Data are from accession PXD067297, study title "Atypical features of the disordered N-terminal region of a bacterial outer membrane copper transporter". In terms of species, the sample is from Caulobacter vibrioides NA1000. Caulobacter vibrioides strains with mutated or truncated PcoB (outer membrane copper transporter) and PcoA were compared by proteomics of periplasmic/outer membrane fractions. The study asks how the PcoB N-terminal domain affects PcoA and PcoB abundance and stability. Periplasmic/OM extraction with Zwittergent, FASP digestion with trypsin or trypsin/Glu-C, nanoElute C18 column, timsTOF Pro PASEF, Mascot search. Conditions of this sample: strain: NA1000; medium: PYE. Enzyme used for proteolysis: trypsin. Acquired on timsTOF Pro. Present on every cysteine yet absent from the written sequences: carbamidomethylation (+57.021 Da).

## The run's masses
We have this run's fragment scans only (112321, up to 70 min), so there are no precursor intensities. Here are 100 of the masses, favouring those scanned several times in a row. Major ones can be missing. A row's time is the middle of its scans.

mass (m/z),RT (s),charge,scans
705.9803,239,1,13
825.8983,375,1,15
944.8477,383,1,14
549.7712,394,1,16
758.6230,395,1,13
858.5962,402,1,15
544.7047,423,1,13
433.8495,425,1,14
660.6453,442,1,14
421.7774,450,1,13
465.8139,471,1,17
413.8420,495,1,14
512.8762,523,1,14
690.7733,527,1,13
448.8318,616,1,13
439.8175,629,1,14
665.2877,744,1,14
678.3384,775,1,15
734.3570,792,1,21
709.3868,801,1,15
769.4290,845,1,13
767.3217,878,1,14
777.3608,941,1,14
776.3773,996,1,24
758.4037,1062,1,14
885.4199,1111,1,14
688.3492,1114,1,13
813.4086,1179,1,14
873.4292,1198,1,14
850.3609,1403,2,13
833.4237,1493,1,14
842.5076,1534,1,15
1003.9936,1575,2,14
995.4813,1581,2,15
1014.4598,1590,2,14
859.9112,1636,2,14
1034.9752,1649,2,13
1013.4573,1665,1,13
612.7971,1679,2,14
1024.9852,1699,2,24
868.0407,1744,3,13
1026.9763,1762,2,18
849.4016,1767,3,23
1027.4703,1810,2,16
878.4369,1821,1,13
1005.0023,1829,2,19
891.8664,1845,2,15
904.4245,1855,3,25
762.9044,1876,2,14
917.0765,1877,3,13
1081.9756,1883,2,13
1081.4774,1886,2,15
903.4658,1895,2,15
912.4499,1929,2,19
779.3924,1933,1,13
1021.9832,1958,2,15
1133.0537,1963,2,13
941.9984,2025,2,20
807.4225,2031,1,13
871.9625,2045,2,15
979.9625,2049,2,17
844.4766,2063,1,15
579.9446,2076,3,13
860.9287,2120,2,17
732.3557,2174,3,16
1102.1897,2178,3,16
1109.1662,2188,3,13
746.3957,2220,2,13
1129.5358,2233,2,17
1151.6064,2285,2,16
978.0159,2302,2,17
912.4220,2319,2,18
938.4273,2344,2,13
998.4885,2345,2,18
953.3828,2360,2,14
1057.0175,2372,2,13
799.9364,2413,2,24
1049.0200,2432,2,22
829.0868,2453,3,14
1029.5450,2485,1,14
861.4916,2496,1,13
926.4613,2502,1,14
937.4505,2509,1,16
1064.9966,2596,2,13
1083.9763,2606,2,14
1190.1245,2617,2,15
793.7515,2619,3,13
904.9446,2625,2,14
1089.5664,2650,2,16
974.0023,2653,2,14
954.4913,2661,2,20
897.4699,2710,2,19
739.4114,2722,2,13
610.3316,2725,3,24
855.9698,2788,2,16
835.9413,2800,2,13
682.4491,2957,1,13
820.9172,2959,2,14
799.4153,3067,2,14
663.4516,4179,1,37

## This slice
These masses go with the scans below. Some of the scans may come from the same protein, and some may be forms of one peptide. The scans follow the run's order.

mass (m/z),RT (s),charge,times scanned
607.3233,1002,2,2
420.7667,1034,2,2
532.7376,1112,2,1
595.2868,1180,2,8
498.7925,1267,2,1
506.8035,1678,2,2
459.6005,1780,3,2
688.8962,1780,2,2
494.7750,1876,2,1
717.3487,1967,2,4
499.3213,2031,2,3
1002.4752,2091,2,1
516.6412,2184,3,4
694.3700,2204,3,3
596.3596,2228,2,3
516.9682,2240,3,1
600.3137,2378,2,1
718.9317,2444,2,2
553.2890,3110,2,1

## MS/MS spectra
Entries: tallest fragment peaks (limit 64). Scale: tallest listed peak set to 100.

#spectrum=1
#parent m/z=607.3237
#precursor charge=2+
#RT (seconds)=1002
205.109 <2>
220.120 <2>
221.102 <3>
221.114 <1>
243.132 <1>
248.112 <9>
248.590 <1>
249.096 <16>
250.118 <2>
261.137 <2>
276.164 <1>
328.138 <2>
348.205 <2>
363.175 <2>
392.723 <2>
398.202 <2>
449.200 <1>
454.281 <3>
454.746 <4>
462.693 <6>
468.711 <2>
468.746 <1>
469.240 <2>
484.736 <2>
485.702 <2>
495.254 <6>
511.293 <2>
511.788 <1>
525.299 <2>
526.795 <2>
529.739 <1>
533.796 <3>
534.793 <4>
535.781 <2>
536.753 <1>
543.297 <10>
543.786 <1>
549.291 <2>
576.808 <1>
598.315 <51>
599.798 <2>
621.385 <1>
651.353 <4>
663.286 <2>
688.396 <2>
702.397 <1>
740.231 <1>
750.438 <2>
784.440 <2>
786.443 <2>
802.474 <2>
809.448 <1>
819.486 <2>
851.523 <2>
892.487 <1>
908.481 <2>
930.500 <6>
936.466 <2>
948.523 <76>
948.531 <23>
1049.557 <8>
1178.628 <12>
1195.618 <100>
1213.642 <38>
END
First choice: QHPTVRPHLE
How sure: 99%
Runners-up: n/a
Protein: Electron transfer flavoprotein-ubiquinone oxidoreductase (fzeA, A0A0H3C7Z9)
Interpreted peaks: y3 (398.202), y4 (495.254), y5 (651.353), y8 (948.523), y9++ (543.297), b3 (363.175), b9++ (533.796), y2-H2O (243.132), b2-H2O (248.112), b2-NH3 (249.096), b8-NH3 (936.466), b8-NH3++ (468.746), b9-NH3 (1049.557), parent-H2O++ (598.315), parent (1213.642)

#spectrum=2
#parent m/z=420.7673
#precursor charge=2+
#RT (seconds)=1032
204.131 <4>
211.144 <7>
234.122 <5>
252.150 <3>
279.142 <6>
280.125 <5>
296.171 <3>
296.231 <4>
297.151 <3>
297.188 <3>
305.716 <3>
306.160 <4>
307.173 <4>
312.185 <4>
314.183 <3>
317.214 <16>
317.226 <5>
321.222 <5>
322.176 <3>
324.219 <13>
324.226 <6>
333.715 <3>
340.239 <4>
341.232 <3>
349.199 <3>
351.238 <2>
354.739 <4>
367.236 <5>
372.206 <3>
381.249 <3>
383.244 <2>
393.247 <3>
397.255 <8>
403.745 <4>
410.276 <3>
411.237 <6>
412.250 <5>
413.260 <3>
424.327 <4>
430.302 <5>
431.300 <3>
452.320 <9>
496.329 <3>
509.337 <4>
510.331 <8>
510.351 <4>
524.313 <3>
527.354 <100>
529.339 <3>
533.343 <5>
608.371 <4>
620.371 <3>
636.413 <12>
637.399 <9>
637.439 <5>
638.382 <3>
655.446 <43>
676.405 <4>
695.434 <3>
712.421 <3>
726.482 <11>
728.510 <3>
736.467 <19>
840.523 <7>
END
First choice: NAKPLLGK
How sure: 99%
Runners-up: n/a
Protein: Electron transfer flavoprotein-ubiquinone oxidoreductase (fzeA, A0A0H3C7Z9)
Interpreted peaks: y2 (204.131), y3 (317.214), y4 (430.302), y5 (527.354), y6 (655.446), y7 (726.482), b3 (314.183), b4 (411.237), b5 (524.313), b6 (637.399), y5-NH3 (510.331), b3-H2O (296.171), b3-NH3 (297.151), b6-NH3 (620.371), b7-H2O (676.405), parent-NH3++ (412.250), parent (840.523), int(PL) (211.144), int(AKP) (297.188), int(PLL) (324.226), int(PLLG) (381.249), int(AKPL) (410.276), int(KPLL) (452.320)

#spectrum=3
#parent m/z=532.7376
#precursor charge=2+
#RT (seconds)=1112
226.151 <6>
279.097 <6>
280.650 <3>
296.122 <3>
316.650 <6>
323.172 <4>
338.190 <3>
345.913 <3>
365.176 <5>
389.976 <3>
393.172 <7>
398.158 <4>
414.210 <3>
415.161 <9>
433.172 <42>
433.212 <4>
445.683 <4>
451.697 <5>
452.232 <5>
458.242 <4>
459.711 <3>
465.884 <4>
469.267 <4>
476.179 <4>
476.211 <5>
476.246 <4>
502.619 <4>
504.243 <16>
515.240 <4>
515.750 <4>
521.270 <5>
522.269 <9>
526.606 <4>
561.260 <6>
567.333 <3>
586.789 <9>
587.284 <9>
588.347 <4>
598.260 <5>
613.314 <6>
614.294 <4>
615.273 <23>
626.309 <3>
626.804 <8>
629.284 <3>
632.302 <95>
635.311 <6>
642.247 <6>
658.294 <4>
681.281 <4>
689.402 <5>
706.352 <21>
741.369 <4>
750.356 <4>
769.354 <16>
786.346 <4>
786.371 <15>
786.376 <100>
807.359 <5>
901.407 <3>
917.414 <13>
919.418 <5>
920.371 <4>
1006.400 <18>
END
First choice: KPDYQPGME
How sure: 98%
Runners-up: n/a
Protein: Electron transfer flavoprotein-ubiquinone oxidoreductase (fzeA, A0A0H3C7Z9)
Interpreted peaks: y2 (279.097), y4 (433.172), b2 (226.151), b4 (504.243), b5 (632.302), b5++ (316.650), b6++ (365.176), b7 (786.376), b8 (917.414), y4-H2O (415.161), b3-H2O (323.172), b5-H2O (614.294), b5-NH3 (615.273), b7-NH3 (769.354), a4 (476.246)

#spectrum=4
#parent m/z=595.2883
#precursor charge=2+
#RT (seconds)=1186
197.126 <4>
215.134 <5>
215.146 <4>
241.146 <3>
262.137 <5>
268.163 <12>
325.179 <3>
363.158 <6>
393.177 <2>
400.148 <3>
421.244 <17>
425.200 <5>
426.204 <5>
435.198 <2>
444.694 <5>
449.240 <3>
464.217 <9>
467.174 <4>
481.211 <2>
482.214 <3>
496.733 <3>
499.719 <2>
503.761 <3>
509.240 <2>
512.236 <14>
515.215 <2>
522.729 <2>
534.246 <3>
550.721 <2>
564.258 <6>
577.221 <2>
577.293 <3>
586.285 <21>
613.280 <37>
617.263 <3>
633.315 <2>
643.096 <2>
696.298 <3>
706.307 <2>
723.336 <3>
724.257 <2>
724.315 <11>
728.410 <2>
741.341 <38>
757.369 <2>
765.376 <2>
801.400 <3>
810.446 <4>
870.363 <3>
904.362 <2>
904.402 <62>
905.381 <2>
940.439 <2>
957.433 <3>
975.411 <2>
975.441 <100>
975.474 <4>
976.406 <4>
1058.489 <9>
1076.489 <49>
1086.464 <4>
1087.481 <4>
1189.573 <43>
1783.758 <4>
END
First choice: LTAYQTSYDK
How sure: 99%
Runners-up: n/a
Protein: Electron transfer flavoprotein-ubiquinone oxidoreductase (fzeA, A0A0H3C7Z9)
Interpreted peaks: y2 (262.137), y3 (425.200), y4 (512.236), y5 (613.280), y6 (741.341), y7 (904.402), y8 (975.441), y9 (1076.489), b4 (449.240), b5 (577.293), b7 (765.376), y6-H2O (723.336), y6-NH3 (724.315), y8-H2O (957.433), y9-H2O (1058.489), b2-H2O (197.126), b3-H2O (268.163), a4 (421.244), parent-H2O++ (586.285), parent (1189.573), int(YQT) (393.177), int(TSYD) (467.174)

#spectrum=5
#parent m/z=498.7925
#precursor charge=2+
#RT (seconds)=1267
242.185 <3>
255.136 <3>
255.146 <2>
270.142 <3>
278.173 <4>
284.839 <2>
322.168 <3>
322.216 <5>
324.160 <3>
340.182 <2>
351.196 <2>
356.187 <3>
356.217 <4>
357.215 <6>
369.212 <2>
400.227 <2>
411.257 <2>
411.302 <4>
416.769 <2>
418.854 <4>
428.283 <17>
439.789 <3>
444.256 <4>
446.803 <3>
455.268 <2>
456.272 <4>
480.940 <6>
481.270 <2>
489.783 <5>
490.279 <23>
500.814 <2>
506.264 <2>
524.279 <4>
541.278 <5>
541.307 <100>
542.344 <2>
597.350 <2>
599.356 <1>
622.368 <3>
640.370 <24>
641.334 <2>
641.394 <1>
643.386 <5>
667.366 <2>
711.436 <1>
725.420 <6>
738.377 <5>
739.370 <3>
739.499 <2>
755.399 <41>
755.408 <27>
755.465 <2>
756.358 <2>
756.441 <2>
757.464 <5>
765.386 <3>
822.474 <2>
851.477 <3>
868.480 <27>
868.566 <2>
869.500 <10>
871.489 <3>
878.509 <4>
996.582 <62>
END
First choice: LKDPSVPIQ
How sure: 75%
Runners-up: n/a
Protein: Electron transfer flavoprotein-ubiquinone oxidoreductase (fzeA, A0A0H3C7Z9), if the peptide is right
Interpreted peaks: y7 (755.399), b2 (242.185), b3 (357.215), b5 (541.307), b6 (640.370), b7++ (369.212), y7-NH3 (738.377), b3-NH3 (340.182), b5-NH3 (524.279), b6-H2O (622.368), parent-H2O++ (489.783), parent-NH3++ (490.279), parent (996.582)

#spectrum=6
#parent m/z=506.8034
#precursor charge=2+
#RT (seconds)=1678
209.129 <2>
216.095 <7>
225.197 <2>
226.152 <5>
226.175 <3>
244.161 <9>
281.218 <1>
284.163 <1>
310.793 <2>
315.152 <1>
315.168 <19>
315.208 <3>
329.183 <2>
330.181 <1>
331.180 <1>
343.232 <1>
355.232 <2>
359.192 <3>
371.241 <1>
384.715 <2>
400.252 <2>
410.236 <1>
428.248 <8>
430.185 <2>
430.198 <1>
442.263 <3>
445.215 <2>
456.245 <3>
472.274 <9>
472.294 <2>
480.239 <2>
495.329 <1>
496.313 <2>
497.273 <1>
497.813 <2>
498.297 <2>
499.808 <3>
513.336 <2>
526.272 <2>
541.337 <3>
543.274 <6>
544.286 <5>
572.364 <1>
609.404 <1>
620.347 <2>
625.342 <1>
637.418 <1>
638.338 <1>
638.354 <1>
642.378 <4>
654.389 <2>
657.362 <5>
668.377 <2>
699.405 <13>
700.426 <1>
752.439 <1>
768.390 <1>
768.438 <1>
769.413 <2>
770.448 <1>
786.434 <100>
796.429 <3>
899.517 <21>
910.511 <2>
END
First choice: ILSGAVIDPK
How sure: 99%
Runners-up: n/a
Protein: Electron transfer flavoprotein-ubiquinone oxidoreductase (fzeA, A0A0H3C7Z9)
Interpreted peaks: y2 (244.161), y3 (359.192), y4 (472.274), y6 (642.378), y7 (699.405), y8 (786.434), y9 (899.517), b5 (442.263), b6 (541.337), y8-H2O (768.438), y8-NH3 (769.413), y8-H2O++ (384.715), a6 (513.336), parent-NH3++ (498.297), int(SGAV) (315.168), int(LSGA) (329.183)

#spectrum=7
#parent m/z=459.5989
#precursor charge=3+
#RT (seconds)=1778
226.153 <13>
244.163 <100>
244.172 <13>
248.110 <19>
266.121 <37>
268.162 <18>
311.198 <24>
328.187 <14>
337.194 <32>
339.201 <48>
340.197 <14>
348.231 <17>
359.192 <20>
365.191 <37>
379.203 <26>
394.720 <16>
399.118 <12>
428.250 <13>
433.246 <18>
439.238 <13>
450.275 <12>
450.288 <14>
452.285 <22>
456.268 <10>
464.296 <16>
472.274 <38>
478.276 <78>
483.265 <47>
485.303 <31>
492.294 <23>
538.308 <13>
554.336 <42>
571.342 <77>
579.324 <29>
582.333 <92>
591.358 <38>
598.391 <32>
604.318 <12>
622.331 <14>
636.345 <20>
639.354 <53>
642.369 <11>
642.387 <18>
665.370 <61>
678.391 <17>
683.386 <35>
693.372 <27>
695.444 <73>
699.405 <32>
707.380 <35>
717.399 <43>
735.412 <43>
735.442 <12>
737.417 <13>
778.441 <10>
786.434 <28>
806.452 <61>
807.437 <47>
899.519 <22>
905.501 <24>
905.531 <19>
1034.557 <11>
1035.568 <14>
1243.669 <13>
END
Compared with scan 6, this peptide measures about 364.18 Da heavier. Recurring here: that scan's y2, y3, y4, y6, y7, y8 and y9. Moved by the same mass: scan 6's b5 to 806.452 (b9 here).
First choice: VGAHILSGAVIDPK
How sure: 99%
Runners-up: n/a
Protein: Electron transfer flavoprotein-ubiquinone oxidoreductase (fzeA, A0A0H3C7Z9)
Interpreted peaks: y2 (244.163), y3 (359.192), y4 (472.274), y5 (571.342), y6 (642.387), y7 (699.405), y8 (786.434), y9 (899.519), y13++ (639.354), b4 (365.191), b5 (478.276), b6 (591.358), b7 (678.391), b8 (735.412), b9 (806.452), y2-H2O (226.153), b8-H2O (717.399), b9-H2O++ (394.720), a4 (337.194), int(VID) (328.187)

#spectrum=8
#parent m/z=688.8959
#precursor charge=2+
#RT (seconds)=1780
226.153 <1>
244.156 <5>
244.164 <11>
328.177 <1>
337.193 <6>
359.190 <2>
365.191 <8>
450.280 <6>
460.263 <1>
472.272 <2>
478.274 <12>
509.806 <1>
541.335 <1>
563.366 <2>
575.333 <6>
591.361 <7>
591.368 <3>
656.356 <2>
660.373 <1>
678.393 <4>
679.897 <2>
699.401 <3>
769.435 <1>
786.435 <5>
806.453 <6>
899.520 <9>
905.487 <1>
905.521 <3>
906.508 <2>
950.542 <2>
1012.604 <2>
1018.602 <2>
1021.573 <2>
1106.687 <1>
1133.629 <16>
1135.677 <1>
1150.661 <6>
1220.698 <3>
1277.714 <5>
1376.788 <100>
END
The same neutral mass as scan 7, at another charge and at about the same time. Shared peaks include that scan's b7, b9, y2, y3, y4, y7, y8 and y9.
First choice: VGAHILSGAVIDPK
How sure: 99%
Runners-up: n/a
Protein: Electron transfer flavoprotein-ubiquinone oxidoreductase (fzeA, A0A0H3C7Z9)
Interpreted peaks: y2 (244.164), y3 (359.190), y4 (472.272), y7 (699.401), y8 (786.435), y9 (899.520), y10 (1012.604), y11++ (575.333), y12 (1220.698), y13 (1277.714), b4 (365.191), b5 (478.274), b6 (591.361), b7 (678.393), b9 (806.453), b10 (905.521), b11 (1018.602), b11++ (509.806), b12 (1133.629), y2-H2O (226.153), b5-H2O (460.263), b7-H2O (660.373), a5 (450.280), a6 (563.366), parent-H2O++ (679.897), parent (1376.788)

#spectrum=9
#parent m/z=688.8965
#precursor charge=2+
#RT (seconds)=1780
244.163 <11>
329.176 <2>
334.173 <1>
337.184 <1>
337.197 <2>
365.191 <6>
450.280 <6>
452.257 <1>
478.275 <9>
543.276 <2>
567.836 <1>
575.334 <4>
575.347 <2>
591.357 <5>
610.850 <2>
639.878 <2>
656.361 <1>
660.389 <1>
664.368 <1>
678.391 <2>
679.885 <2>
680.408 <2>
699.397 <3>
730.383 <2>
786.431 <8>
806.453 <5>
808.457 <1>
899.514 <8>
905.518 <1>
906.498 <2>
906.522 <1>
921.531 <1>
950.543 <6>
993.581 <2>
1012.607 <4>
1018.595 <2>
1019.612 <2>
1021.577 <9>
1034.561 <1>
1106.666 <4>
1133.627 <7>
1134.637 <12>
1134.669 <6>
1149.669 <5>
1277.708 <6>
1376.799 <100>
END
The same precursor as scan 8 and at about the same time. The peaks in common include that scan's b12, y2, y7, y8, y9, y10, y11++ and y13.
First choice: VGAHILSGAVIDPK
How sure: 99%
Runners-up: n/a
Protein: Electron transfer flavoprotein-ubiquinone oxidoreductase (fzeA, A0A0H3C7Z9)
Interpreted peaks: y2 (244.163), y7 (699.397), y8 (786.431), y9 (899.514), y10 (1012.607), y11 (1149.669), y11++ (575.334), y12++ (610.850), y13 (1277.708), b4 (365.191), b5 (478.275), b6 (591.357), b7 (678.391), b9 (806.453), b10 (905.518), b11 (1018.595), b12 (1133.627), b7-H2O (660.389), a4 (337.197), a5 (450.280), parent-H2O++ (679.885), b10 isotope (906.522)

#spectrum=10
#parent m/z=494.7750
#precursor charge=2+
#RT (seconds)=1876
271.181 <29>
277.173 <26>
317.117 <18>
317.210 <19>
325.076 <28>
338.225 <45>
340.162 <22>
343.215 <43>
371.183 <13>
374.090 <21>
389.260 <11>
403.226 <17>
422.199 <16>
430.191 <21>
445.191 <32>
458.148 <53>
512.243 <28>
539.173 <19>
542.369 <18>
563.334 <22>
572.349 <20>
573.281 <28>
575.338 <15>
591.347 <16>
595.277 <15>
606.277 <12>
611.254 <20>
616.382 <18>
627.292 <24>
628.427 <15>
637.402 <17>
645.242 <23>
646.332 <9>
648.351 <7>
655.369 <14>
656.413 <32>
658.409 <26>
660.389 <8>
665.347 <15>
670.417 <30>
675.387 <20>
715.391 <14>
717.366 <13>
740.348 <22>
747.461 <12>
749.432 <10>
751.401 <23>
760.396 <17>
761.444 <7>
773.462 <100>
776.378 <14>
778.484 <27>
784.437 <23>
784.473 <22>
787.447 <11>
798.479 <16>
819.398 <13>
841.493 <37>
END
First choice: FKLLGPQGE
How sure: 80%
Runners-up: n/a
Protein: Electron transfer flavoprotein-ubiquinone oxidoreductase (fzeA, A0A0H3C7Z9), if the peptide is right
Interpreted peaks: y4 (430.191), b6 (656.413), b7 (784.473), b8 (841.493), b5-H2O++ (271.181)

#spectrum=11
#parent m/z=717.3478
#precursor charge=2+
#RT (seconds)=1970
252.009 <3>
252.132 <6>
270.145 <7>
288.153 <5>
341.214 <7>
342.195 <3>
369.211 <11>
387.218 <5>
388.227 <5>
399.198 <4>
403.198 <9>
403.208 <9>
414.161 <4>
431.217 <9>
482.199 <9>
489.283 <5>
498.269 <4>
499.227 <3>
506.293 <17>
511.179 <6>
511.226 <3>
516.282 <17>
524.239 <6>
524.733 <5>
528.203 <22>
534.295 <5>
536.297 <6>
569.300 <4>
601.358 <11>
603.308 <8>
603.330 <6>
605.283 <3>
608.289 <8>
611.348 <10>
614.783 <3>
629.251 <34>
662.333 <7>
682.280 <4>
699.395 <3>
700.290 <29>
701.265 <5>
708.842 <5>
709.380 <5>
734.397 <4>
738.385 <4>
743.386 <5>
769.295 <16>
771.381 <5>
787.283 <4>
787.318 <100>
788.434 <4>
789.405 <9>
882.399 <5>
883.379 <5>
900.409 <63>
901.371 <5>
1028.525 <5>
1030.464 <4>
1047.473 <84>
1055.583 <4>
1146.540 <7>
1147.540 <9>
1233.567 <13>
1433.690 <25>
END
First choice: LSSVFLSATNHEE
How sure: 99%
Runners-up: n/a
Protein: Electron transfer flavoprotein-ubiquinone oxidoreductase (fzeA, A0A0H3C7Z9)
Interpreted peaks: y3 (414.161), y4 (528.203), y5 (629.251), y6 (700.290), y7 (787.318), y8 (900.409), y9 (1047.473), y9++ (524.239), y10 (1146.540), y11 (1233.567), b3 (288.153), b4 (387.218), b5 (534.295), b7 (734.397), y4-NH3 (511.179), y6-H2O (682.280), y8-H2O (882.399), y8-NH3 (883.379), y11-H2O++ (608.289), b3-H2O (270.145), b4-H2O (369.211), b5-H2O (516.282), a5 (506.293), parent-NH3++ (708.842), parent (1433.690), int(TNHE) (482.199), y10 isotope (1147.540)

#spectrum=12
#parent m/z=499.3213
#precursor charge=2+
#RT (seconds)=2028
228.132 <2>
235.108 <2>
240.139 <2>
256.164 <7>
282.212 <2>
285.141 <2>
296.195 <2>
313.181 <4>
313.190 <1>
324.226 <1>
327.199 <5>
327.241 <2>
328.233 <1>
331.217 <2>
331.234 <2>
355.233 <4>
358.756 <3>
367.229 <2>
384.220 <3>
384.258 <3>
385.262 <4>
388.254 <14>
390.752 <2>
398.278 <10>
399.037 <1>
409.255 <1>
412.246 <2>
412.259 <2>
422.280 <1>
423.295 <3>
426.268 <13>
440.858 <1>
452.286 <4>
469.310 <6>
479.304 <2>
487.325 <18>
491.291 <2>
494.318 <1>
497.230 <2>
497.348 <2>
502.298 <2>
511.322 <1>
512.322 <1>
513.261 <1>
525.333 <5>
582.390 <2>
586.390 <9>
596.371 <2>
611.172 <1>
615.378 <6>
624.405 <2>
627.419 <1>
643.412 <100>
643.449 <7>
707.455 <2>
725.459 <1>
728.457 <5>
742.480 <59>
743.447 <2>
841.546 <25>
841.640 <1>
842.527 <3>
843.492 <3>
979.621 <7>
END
First choice: GVVVGVVGIAK
How sure: 99%
Runners-up: n/a
Protein: Electron transfer flavoprotein-ubiquinone oxidoreductase (fzeA, A0A0H3C7Z9)
Interpreted peaks: y3 (331.234), y4 (388.254), y5 (487.325), y6 (586.390), y7 (643.412), y8 (742.480), y9 (841.546), b3 (256.164), b4 (355.233), b6 (511.322), y8-NH3 (725.459)

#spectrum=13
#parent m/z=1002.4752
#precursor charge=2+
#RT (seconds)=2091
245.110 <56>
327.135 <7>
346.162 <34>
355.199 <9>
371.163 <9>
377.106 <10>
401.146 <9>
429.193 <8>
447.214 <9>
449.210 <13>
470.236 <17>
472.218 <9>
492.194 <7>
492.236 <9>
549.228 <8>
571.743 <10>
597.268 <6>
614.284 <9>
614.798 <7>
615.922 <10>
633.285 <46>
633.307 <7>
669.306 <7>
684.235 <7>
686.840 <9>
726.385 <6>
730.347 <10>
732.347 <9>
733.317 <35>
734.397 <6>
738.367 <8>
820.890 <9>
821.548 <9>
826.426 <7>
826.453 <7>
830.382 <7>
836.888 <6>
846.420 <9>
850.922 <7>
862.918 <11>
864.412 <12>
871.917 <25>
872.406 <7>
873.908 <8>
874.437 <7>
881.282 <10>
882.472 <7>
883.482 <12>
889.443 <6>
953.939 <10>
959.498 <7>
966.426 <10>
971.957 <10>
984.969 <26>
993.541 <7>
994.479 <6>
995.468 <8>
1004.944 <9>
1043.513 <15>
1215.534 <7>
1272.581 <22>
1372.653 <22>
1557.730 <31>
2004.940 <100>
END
First choice: TCDIKDPSQNIVWTTPE
How sure: 99%
Runners-up: n/a
Protein: Electron transfer flavoprotein-ubiquinone oxidoreductase (fzeA, A0A0H3C7Z9)
Interpreted peaks: y2 (245.110), y3 (346.162), y4 (447.214), y5 (633.285), y6 (732.347), y8 (959.498), y15++ (871.917), b3 (377.106), b6 (733.317), b7 (830.382), b11 (1272.581), b13 (1557.730), y4-H2O (429.193), y15-H2O++ (862.918), b10-NH3++ (571.743), b14-H2O++ (820.890)

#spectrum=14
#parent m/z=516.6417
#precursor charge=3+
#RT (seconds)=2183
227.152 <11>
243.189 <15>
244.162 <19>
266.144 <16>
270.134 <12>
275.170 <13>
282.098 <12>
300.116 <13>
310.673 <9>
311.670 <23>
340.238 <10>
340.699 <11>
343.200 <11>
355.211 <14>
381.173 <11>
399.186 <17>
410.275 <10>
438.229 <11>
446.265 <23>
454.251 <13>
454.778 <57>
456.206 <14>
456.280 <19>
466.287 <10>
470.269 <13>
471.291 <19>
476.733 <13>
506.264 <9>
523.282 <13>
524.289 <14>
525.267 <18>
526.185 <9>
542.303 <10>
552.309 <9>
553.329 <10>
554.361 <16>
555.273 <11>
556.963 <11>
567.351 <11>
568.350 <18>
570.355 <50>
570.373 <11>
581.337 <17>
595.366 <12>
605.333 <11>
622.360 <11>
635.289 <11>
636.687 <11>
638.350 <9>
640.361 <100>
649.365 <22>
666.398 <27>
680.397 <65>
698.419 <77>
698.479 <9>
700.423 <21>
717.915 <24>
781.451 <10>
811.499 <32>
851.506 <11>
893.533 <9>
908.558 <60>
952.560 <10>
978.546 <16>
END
First choice: LKDPSVPIQVNLPK
How sure: 99%
Runners-up: n/a
Protein: Electron transfer flavoprotein-ubiquinone oxidoreductase (fzeA, A0A0H3C7Z9)
Interpreted peaks: y2 (244.162), y4 (471.291), y5 (570.355), y6 (698.419), y7 (811.499), y8 (908.558), y8++ (454.778), y13++ (717.915), b6 (640.361), b9 (978.546), y5-NH3 (553.329), y8-NH3++ (446.265), b5-H2O (523.282), b6-H2O (622.360), int(DPS) (300.116), int(DPSV) (399.186), int(PIQVN) (552.309)

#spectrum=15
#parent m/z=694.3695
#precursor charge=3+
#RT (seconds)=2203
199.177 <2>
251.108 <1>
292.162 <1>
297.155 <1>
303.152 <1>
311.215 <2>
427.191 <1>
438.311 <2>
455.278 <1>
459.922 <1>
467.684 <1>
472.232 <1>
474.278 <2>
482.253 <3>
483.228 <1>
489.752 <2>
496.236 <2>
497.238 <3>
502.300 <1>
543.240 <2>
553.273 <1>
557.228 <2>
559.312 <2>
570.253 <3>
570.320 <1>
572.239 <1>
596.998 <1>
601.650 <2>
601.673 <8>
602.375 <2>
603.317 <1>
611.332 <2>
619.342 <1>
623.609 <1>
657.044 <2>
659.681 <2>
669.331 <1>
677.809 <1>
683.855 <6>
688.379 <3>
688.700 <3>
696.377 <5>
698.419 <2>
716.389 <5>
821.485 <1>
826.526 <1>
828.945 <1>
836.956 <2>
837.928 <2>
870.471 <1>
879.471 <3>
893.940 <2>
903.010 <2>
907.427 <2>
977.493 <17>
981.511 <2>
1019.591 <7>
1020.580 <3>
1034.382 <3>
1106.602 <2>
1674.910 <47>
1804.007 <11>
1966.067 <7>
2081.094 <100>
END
First choice: DYKPIVYPKPDGVISFDK
How sure: 90%
Runners-up: n/a
Protein: Electron transfer flavoprotein-ubiquinone oxidoreductase (fzeA, A0A0H3C7Z9)
Interpreted peaks: y4 (496.236), y9 (977.493), y15 (1674.910), y16+++ (601.673), y17 (1966.067), b6 (716.389), b7 (879.471), b15++ (836.956), y15-H2O++ (828.945), parent-H2O+++ (688.379), parent-NH3+++ (688.700), parent (2081.094), int(YKPI) (502.300), int(PIVYPK) (698.419)

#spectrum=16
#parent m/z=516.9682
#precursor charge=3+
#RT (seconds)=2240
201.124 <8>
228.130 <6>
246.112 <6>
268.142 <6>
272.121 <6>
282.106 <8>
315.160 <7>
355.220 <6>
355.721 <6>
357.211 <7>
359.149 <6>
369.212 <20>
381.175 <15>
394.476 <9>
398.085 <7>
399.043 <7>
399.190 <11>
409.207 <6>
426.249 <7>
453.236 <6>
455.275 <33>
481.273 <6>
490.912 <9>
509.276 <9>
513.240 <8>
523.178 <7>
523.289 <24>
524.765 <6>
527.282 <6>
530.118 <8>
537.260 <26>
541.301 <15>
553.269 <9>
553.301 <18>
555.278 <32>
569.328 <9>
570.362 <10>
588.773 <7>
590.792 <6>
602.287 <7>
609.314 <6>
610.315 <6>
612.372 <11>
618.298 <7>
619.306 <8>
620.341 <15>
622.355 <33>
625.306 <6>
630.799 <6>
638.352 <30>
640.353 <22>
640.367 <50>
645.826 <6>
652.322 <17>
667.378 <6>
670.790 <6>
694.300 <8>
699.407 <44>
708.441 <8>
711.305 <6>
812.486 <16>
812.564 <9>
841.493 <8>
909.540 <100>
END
Against scan 14, the neutral mass is about 0.98 Da heavier. Recurring here: that scan's b6 and y5. Moved by the same mass, divided by the ion's charge: scan 14's y6 to 699.407, y7 to 812.486, y8 to 909.540, y8++ to 455.275.
First choice: LKDPSVPIQ[+0.9840]VNLPK
How sure: 90%
Runners-up: n/a
Protein: Electron transfer flavoprotein-ubiquinone oxidoreductase (fzeA, A0A0H3C7Z9)
Interpreted peaks: y5 (570.362), y6 (699.407), y7 (812.486), y8 (909.540), y8++ (455.275), b3 (357.211), b5 (541.301), b6 (640.367), b7++ (369.212), b5-H2O (523.289), b6-H2O (622.355), b9-H2O++ (481.273), a6 (612.372), int(DPSV) (399.190), int(PIQ[+0.9840]VN) (553.301)

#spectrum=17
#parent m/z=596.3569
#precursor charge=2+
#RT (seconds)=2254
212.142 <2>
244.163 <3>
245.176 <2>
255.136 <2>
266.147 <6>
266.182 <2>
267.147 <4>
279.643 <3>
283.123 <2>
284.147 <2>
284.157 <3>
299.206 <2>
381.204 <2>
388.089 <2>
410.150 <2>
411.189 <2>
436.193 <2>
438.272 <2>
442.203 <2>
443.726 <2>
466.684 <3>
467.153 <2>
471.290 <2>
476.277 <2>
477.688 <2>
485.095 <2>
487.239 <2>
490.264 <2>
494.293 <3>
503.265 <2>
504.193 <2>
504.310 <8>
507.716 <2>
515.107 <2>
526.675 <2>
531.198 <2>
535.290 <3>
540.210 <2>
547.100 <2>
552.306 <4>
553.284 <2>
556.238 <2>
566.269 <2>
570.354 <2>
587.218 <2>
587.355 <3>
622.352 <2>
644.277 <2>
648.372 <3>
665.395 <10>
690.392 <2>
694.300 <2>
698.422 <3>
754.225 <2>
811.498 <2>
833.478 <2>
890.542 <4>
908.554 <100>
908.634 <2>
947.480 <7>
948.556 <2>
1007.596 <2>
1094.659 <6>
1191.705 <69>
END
Against scan 14, this peptide measures about 356.20 Da lighter. The peaks in common include that scan's y2, y4, y5, y6, y7 and y8. Shifted by that mass: that scan's b6 to 284.157 (b3 here), b9 to 622.352 (b6 here).
First choice: PSVPIQVNLPK
How sure: 99%
Runners-up: n/a
Protein: Electron transfer flavoprotein-ubiquinone oxidoreductase (fzeA, A0A0H3C7Z9)
Interpreted peaks: y2 (244.163), y4 (471.290), y5 (570.354), y6 (698.422), y7 (811.498), y8 (908.554), y9++ (504.310), y10 (1094.659), b3 (284.157), b4 (381.204), b5 (494.293), b6 (622.352), b9 (948.556), b3-H2O (266.147), b5-H2O (476.277), parent-H2O++ (587.355), parent (1191.705), int(PIQVN) (552.306), int(PIQVNL) (665.395)

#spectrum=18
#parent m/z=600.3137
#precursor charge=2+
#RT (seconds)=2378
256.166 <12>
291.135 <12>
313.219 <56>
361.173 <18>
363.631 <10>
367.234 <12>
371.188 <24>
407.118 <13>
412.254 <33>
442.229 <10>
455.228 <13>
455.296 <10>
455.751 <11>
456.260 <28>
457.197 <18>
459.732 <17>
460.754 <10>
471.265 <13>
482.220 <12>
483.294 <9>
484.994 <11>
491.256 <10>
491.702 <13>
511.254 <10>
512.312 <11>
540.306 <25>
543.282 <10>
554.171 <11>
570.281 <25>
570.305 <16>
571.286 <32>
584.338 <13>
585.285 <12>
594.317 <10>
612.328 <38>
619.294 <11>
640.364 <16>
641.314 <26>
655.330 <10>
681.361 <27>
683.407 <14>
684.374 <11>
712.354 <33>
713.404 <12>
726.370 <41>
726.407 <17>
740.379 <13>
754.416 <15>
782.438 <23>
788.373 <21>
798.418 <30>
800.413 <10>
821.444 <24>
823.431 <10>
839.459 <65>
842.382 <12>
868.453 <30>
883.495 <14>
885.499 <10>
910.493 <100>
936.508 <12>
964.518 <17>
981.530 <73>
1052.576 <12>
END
First choice: GGLLAQDAIAAAE
How sure: 99%
Runners-up: n/a
Protein: CheE protein (cheE, A0A0H3C6W4)
Interpreted peaks: y4 (361.173), y8 (788.373), b5 (412.254), b6 (540.306), b7 (655.330), b8 (726.370), b9 (839.459), b10 (910.493), b11 (981.530), b12 (1052.576), y9-NH3 (842.382), b9-H2O (821.444), b11-NH3 (964.518), a6 (512.312), int(AIA) (256.166), int(DAIA) (371.188)

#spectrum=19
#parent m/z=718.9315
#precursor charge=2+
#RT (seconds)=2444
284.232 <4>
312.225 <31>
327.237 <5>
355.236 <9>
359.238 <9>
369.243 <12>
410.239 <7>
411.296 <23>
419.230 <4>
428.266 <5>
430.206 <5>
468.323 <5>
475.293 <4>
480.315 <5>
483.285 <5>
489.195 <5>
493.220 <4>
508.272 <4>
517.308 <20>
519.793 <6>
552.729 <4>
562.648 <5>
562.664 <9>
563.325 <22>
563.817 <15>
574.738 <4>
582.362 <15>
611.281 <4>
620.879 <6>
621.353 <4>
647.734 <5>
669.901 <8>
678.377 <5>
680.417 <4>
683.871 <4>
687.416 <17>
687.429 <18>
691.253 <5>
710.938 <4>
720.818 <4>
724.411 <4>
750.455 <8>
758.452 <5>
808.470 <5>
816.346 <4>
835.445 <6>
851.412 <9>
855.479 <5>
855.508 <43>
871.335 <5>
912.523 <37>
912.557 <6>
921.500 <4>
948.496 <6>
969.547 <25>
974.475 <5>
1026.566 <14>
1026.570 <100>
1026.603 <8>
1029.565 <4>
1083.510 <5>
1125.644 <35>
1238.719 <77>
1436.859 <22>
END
First choice: VVIVGGGPAGLSAAIR
How sure: 99%
Runners-up: n/a
Protein: Electron transfer flavoprotein-ubiquinone oxidoreductase (fzeA, A0A0H3C7Z9)
Interpreted peaks: y3 (359.238), y5 (517.308), y7 (687.416), y8 (758.452), y9 (855.508), y10 (912.523), y11 (969.547), y12 (1026.570), y13 (1125.644), y13++ (563.325), y14 (1238.719), b3 (312.225), b4 (411.296), b5 (468.323), b7 (582.362), b9 (750.455), a3 (284.232), parent (1436.859)

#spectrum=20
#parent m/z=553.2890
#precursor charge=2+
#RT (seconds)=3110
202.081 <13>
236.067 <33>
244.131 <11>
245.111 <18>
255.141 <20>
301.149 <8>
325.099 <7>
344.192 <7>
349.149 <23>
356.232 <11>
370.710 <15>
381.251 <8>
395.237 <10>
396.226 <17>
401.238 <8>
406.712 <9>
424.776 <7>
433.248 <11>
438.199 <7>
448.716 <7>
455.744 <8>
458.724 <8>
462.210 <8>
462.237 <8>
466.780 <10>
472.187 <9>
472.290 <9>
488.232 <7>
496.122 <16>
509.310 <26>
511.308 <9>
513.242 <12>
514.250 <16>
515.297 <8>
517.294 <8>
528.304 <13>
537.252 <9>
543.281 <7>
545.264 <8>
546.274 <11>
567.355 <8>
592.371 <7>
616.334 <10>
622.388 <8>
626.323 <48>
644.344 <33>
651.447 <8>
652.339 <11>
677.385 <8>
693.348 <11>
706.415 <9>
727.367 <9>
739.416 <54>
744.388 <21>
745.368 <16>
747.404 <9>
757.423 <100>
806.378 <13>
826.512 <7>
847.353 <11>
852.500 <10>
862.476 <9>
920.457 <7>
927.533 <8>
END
First choice: LTFPGGALIGC
How sure: 45%
Runners-up: n/a
Protein: Electron transfer flavoprotein-ubiquinone oxidoreductase (fzeA, A0A0H3C7Z9), if the peptide is right
Interpreted peaks: y2 (236.067), y3 (349.149), y4 (462.237), b7 (644.344), b8 (757.423), b10 (927.533), b3-H2O (344.192), b7-H2O (626.323), b8-H2O (739.416), b9-H2O (852.500), int(PGGAL) (396.226), int(PGGALI) (509.310)

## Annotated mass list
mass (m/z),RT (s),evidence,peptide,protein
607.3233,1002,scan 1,QHPTVRPHLE,fzeA
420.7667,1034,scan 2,NAKPLLGK,fzeA
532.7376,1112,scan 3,KPDYQPGME,fzeA
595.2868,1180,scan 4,LTAYQTSYDK,fzeA
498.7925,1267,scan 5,LKDPSVPIQ (uncertain),"fzeA, if the peptide is right"
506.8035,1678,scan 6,ILSGAVIDPK,fzeA
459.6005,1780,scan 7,VGAHILSGAVIDPK,fzeA
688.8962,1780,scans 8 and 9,VGAHILSGAVIDPK,fzeA
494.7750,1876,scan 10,FKLLGPQGE (uncertain),"fzeA, if the peptide is right"
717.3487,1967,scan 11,LSSVFLSATNHEE,fzeA
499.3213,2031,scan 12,GVVVGVVGIAK,fzeA
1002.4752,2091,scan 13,TCDIKDPSQNIVWTTPE,fzeA
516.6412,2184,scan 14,LKDPSVPIQVNLPK,fzeA
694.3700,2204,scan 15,DYKPIVYPKPDGVISFDK,fzeA
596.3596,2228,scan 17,PSVPIQVNLPK,fzeA
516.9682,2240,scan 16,LKDPSVPIQ[+0.9840]VNLPK,fzeA
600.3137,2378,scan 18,GGLLAQDAIAAAE,cheE
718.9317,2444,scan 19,VVIVGGGPAGLSAAIR,fzeA
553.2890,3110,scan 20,LTFPGGALIGC (only a guess),"fzeA, if the peptide is right"

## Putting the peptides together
- Scans 1, 2, 3, 4, 6, 7, 8, 9, 11, 12, 13, 14, 15, 16, 17 and 19: 13 peptides of Electron transfer flavoprotein-ubiquinone oxidoreductase (fzeA, A0A0H3C7Z9). These scans cover residues 14-29, 52-65, 157-167, 172-180, 287-296, 369-378, 390-397, 442-472, 480-493 and 532-548 of its 558 residues. Scans 5, 10 and 20 may belong here too.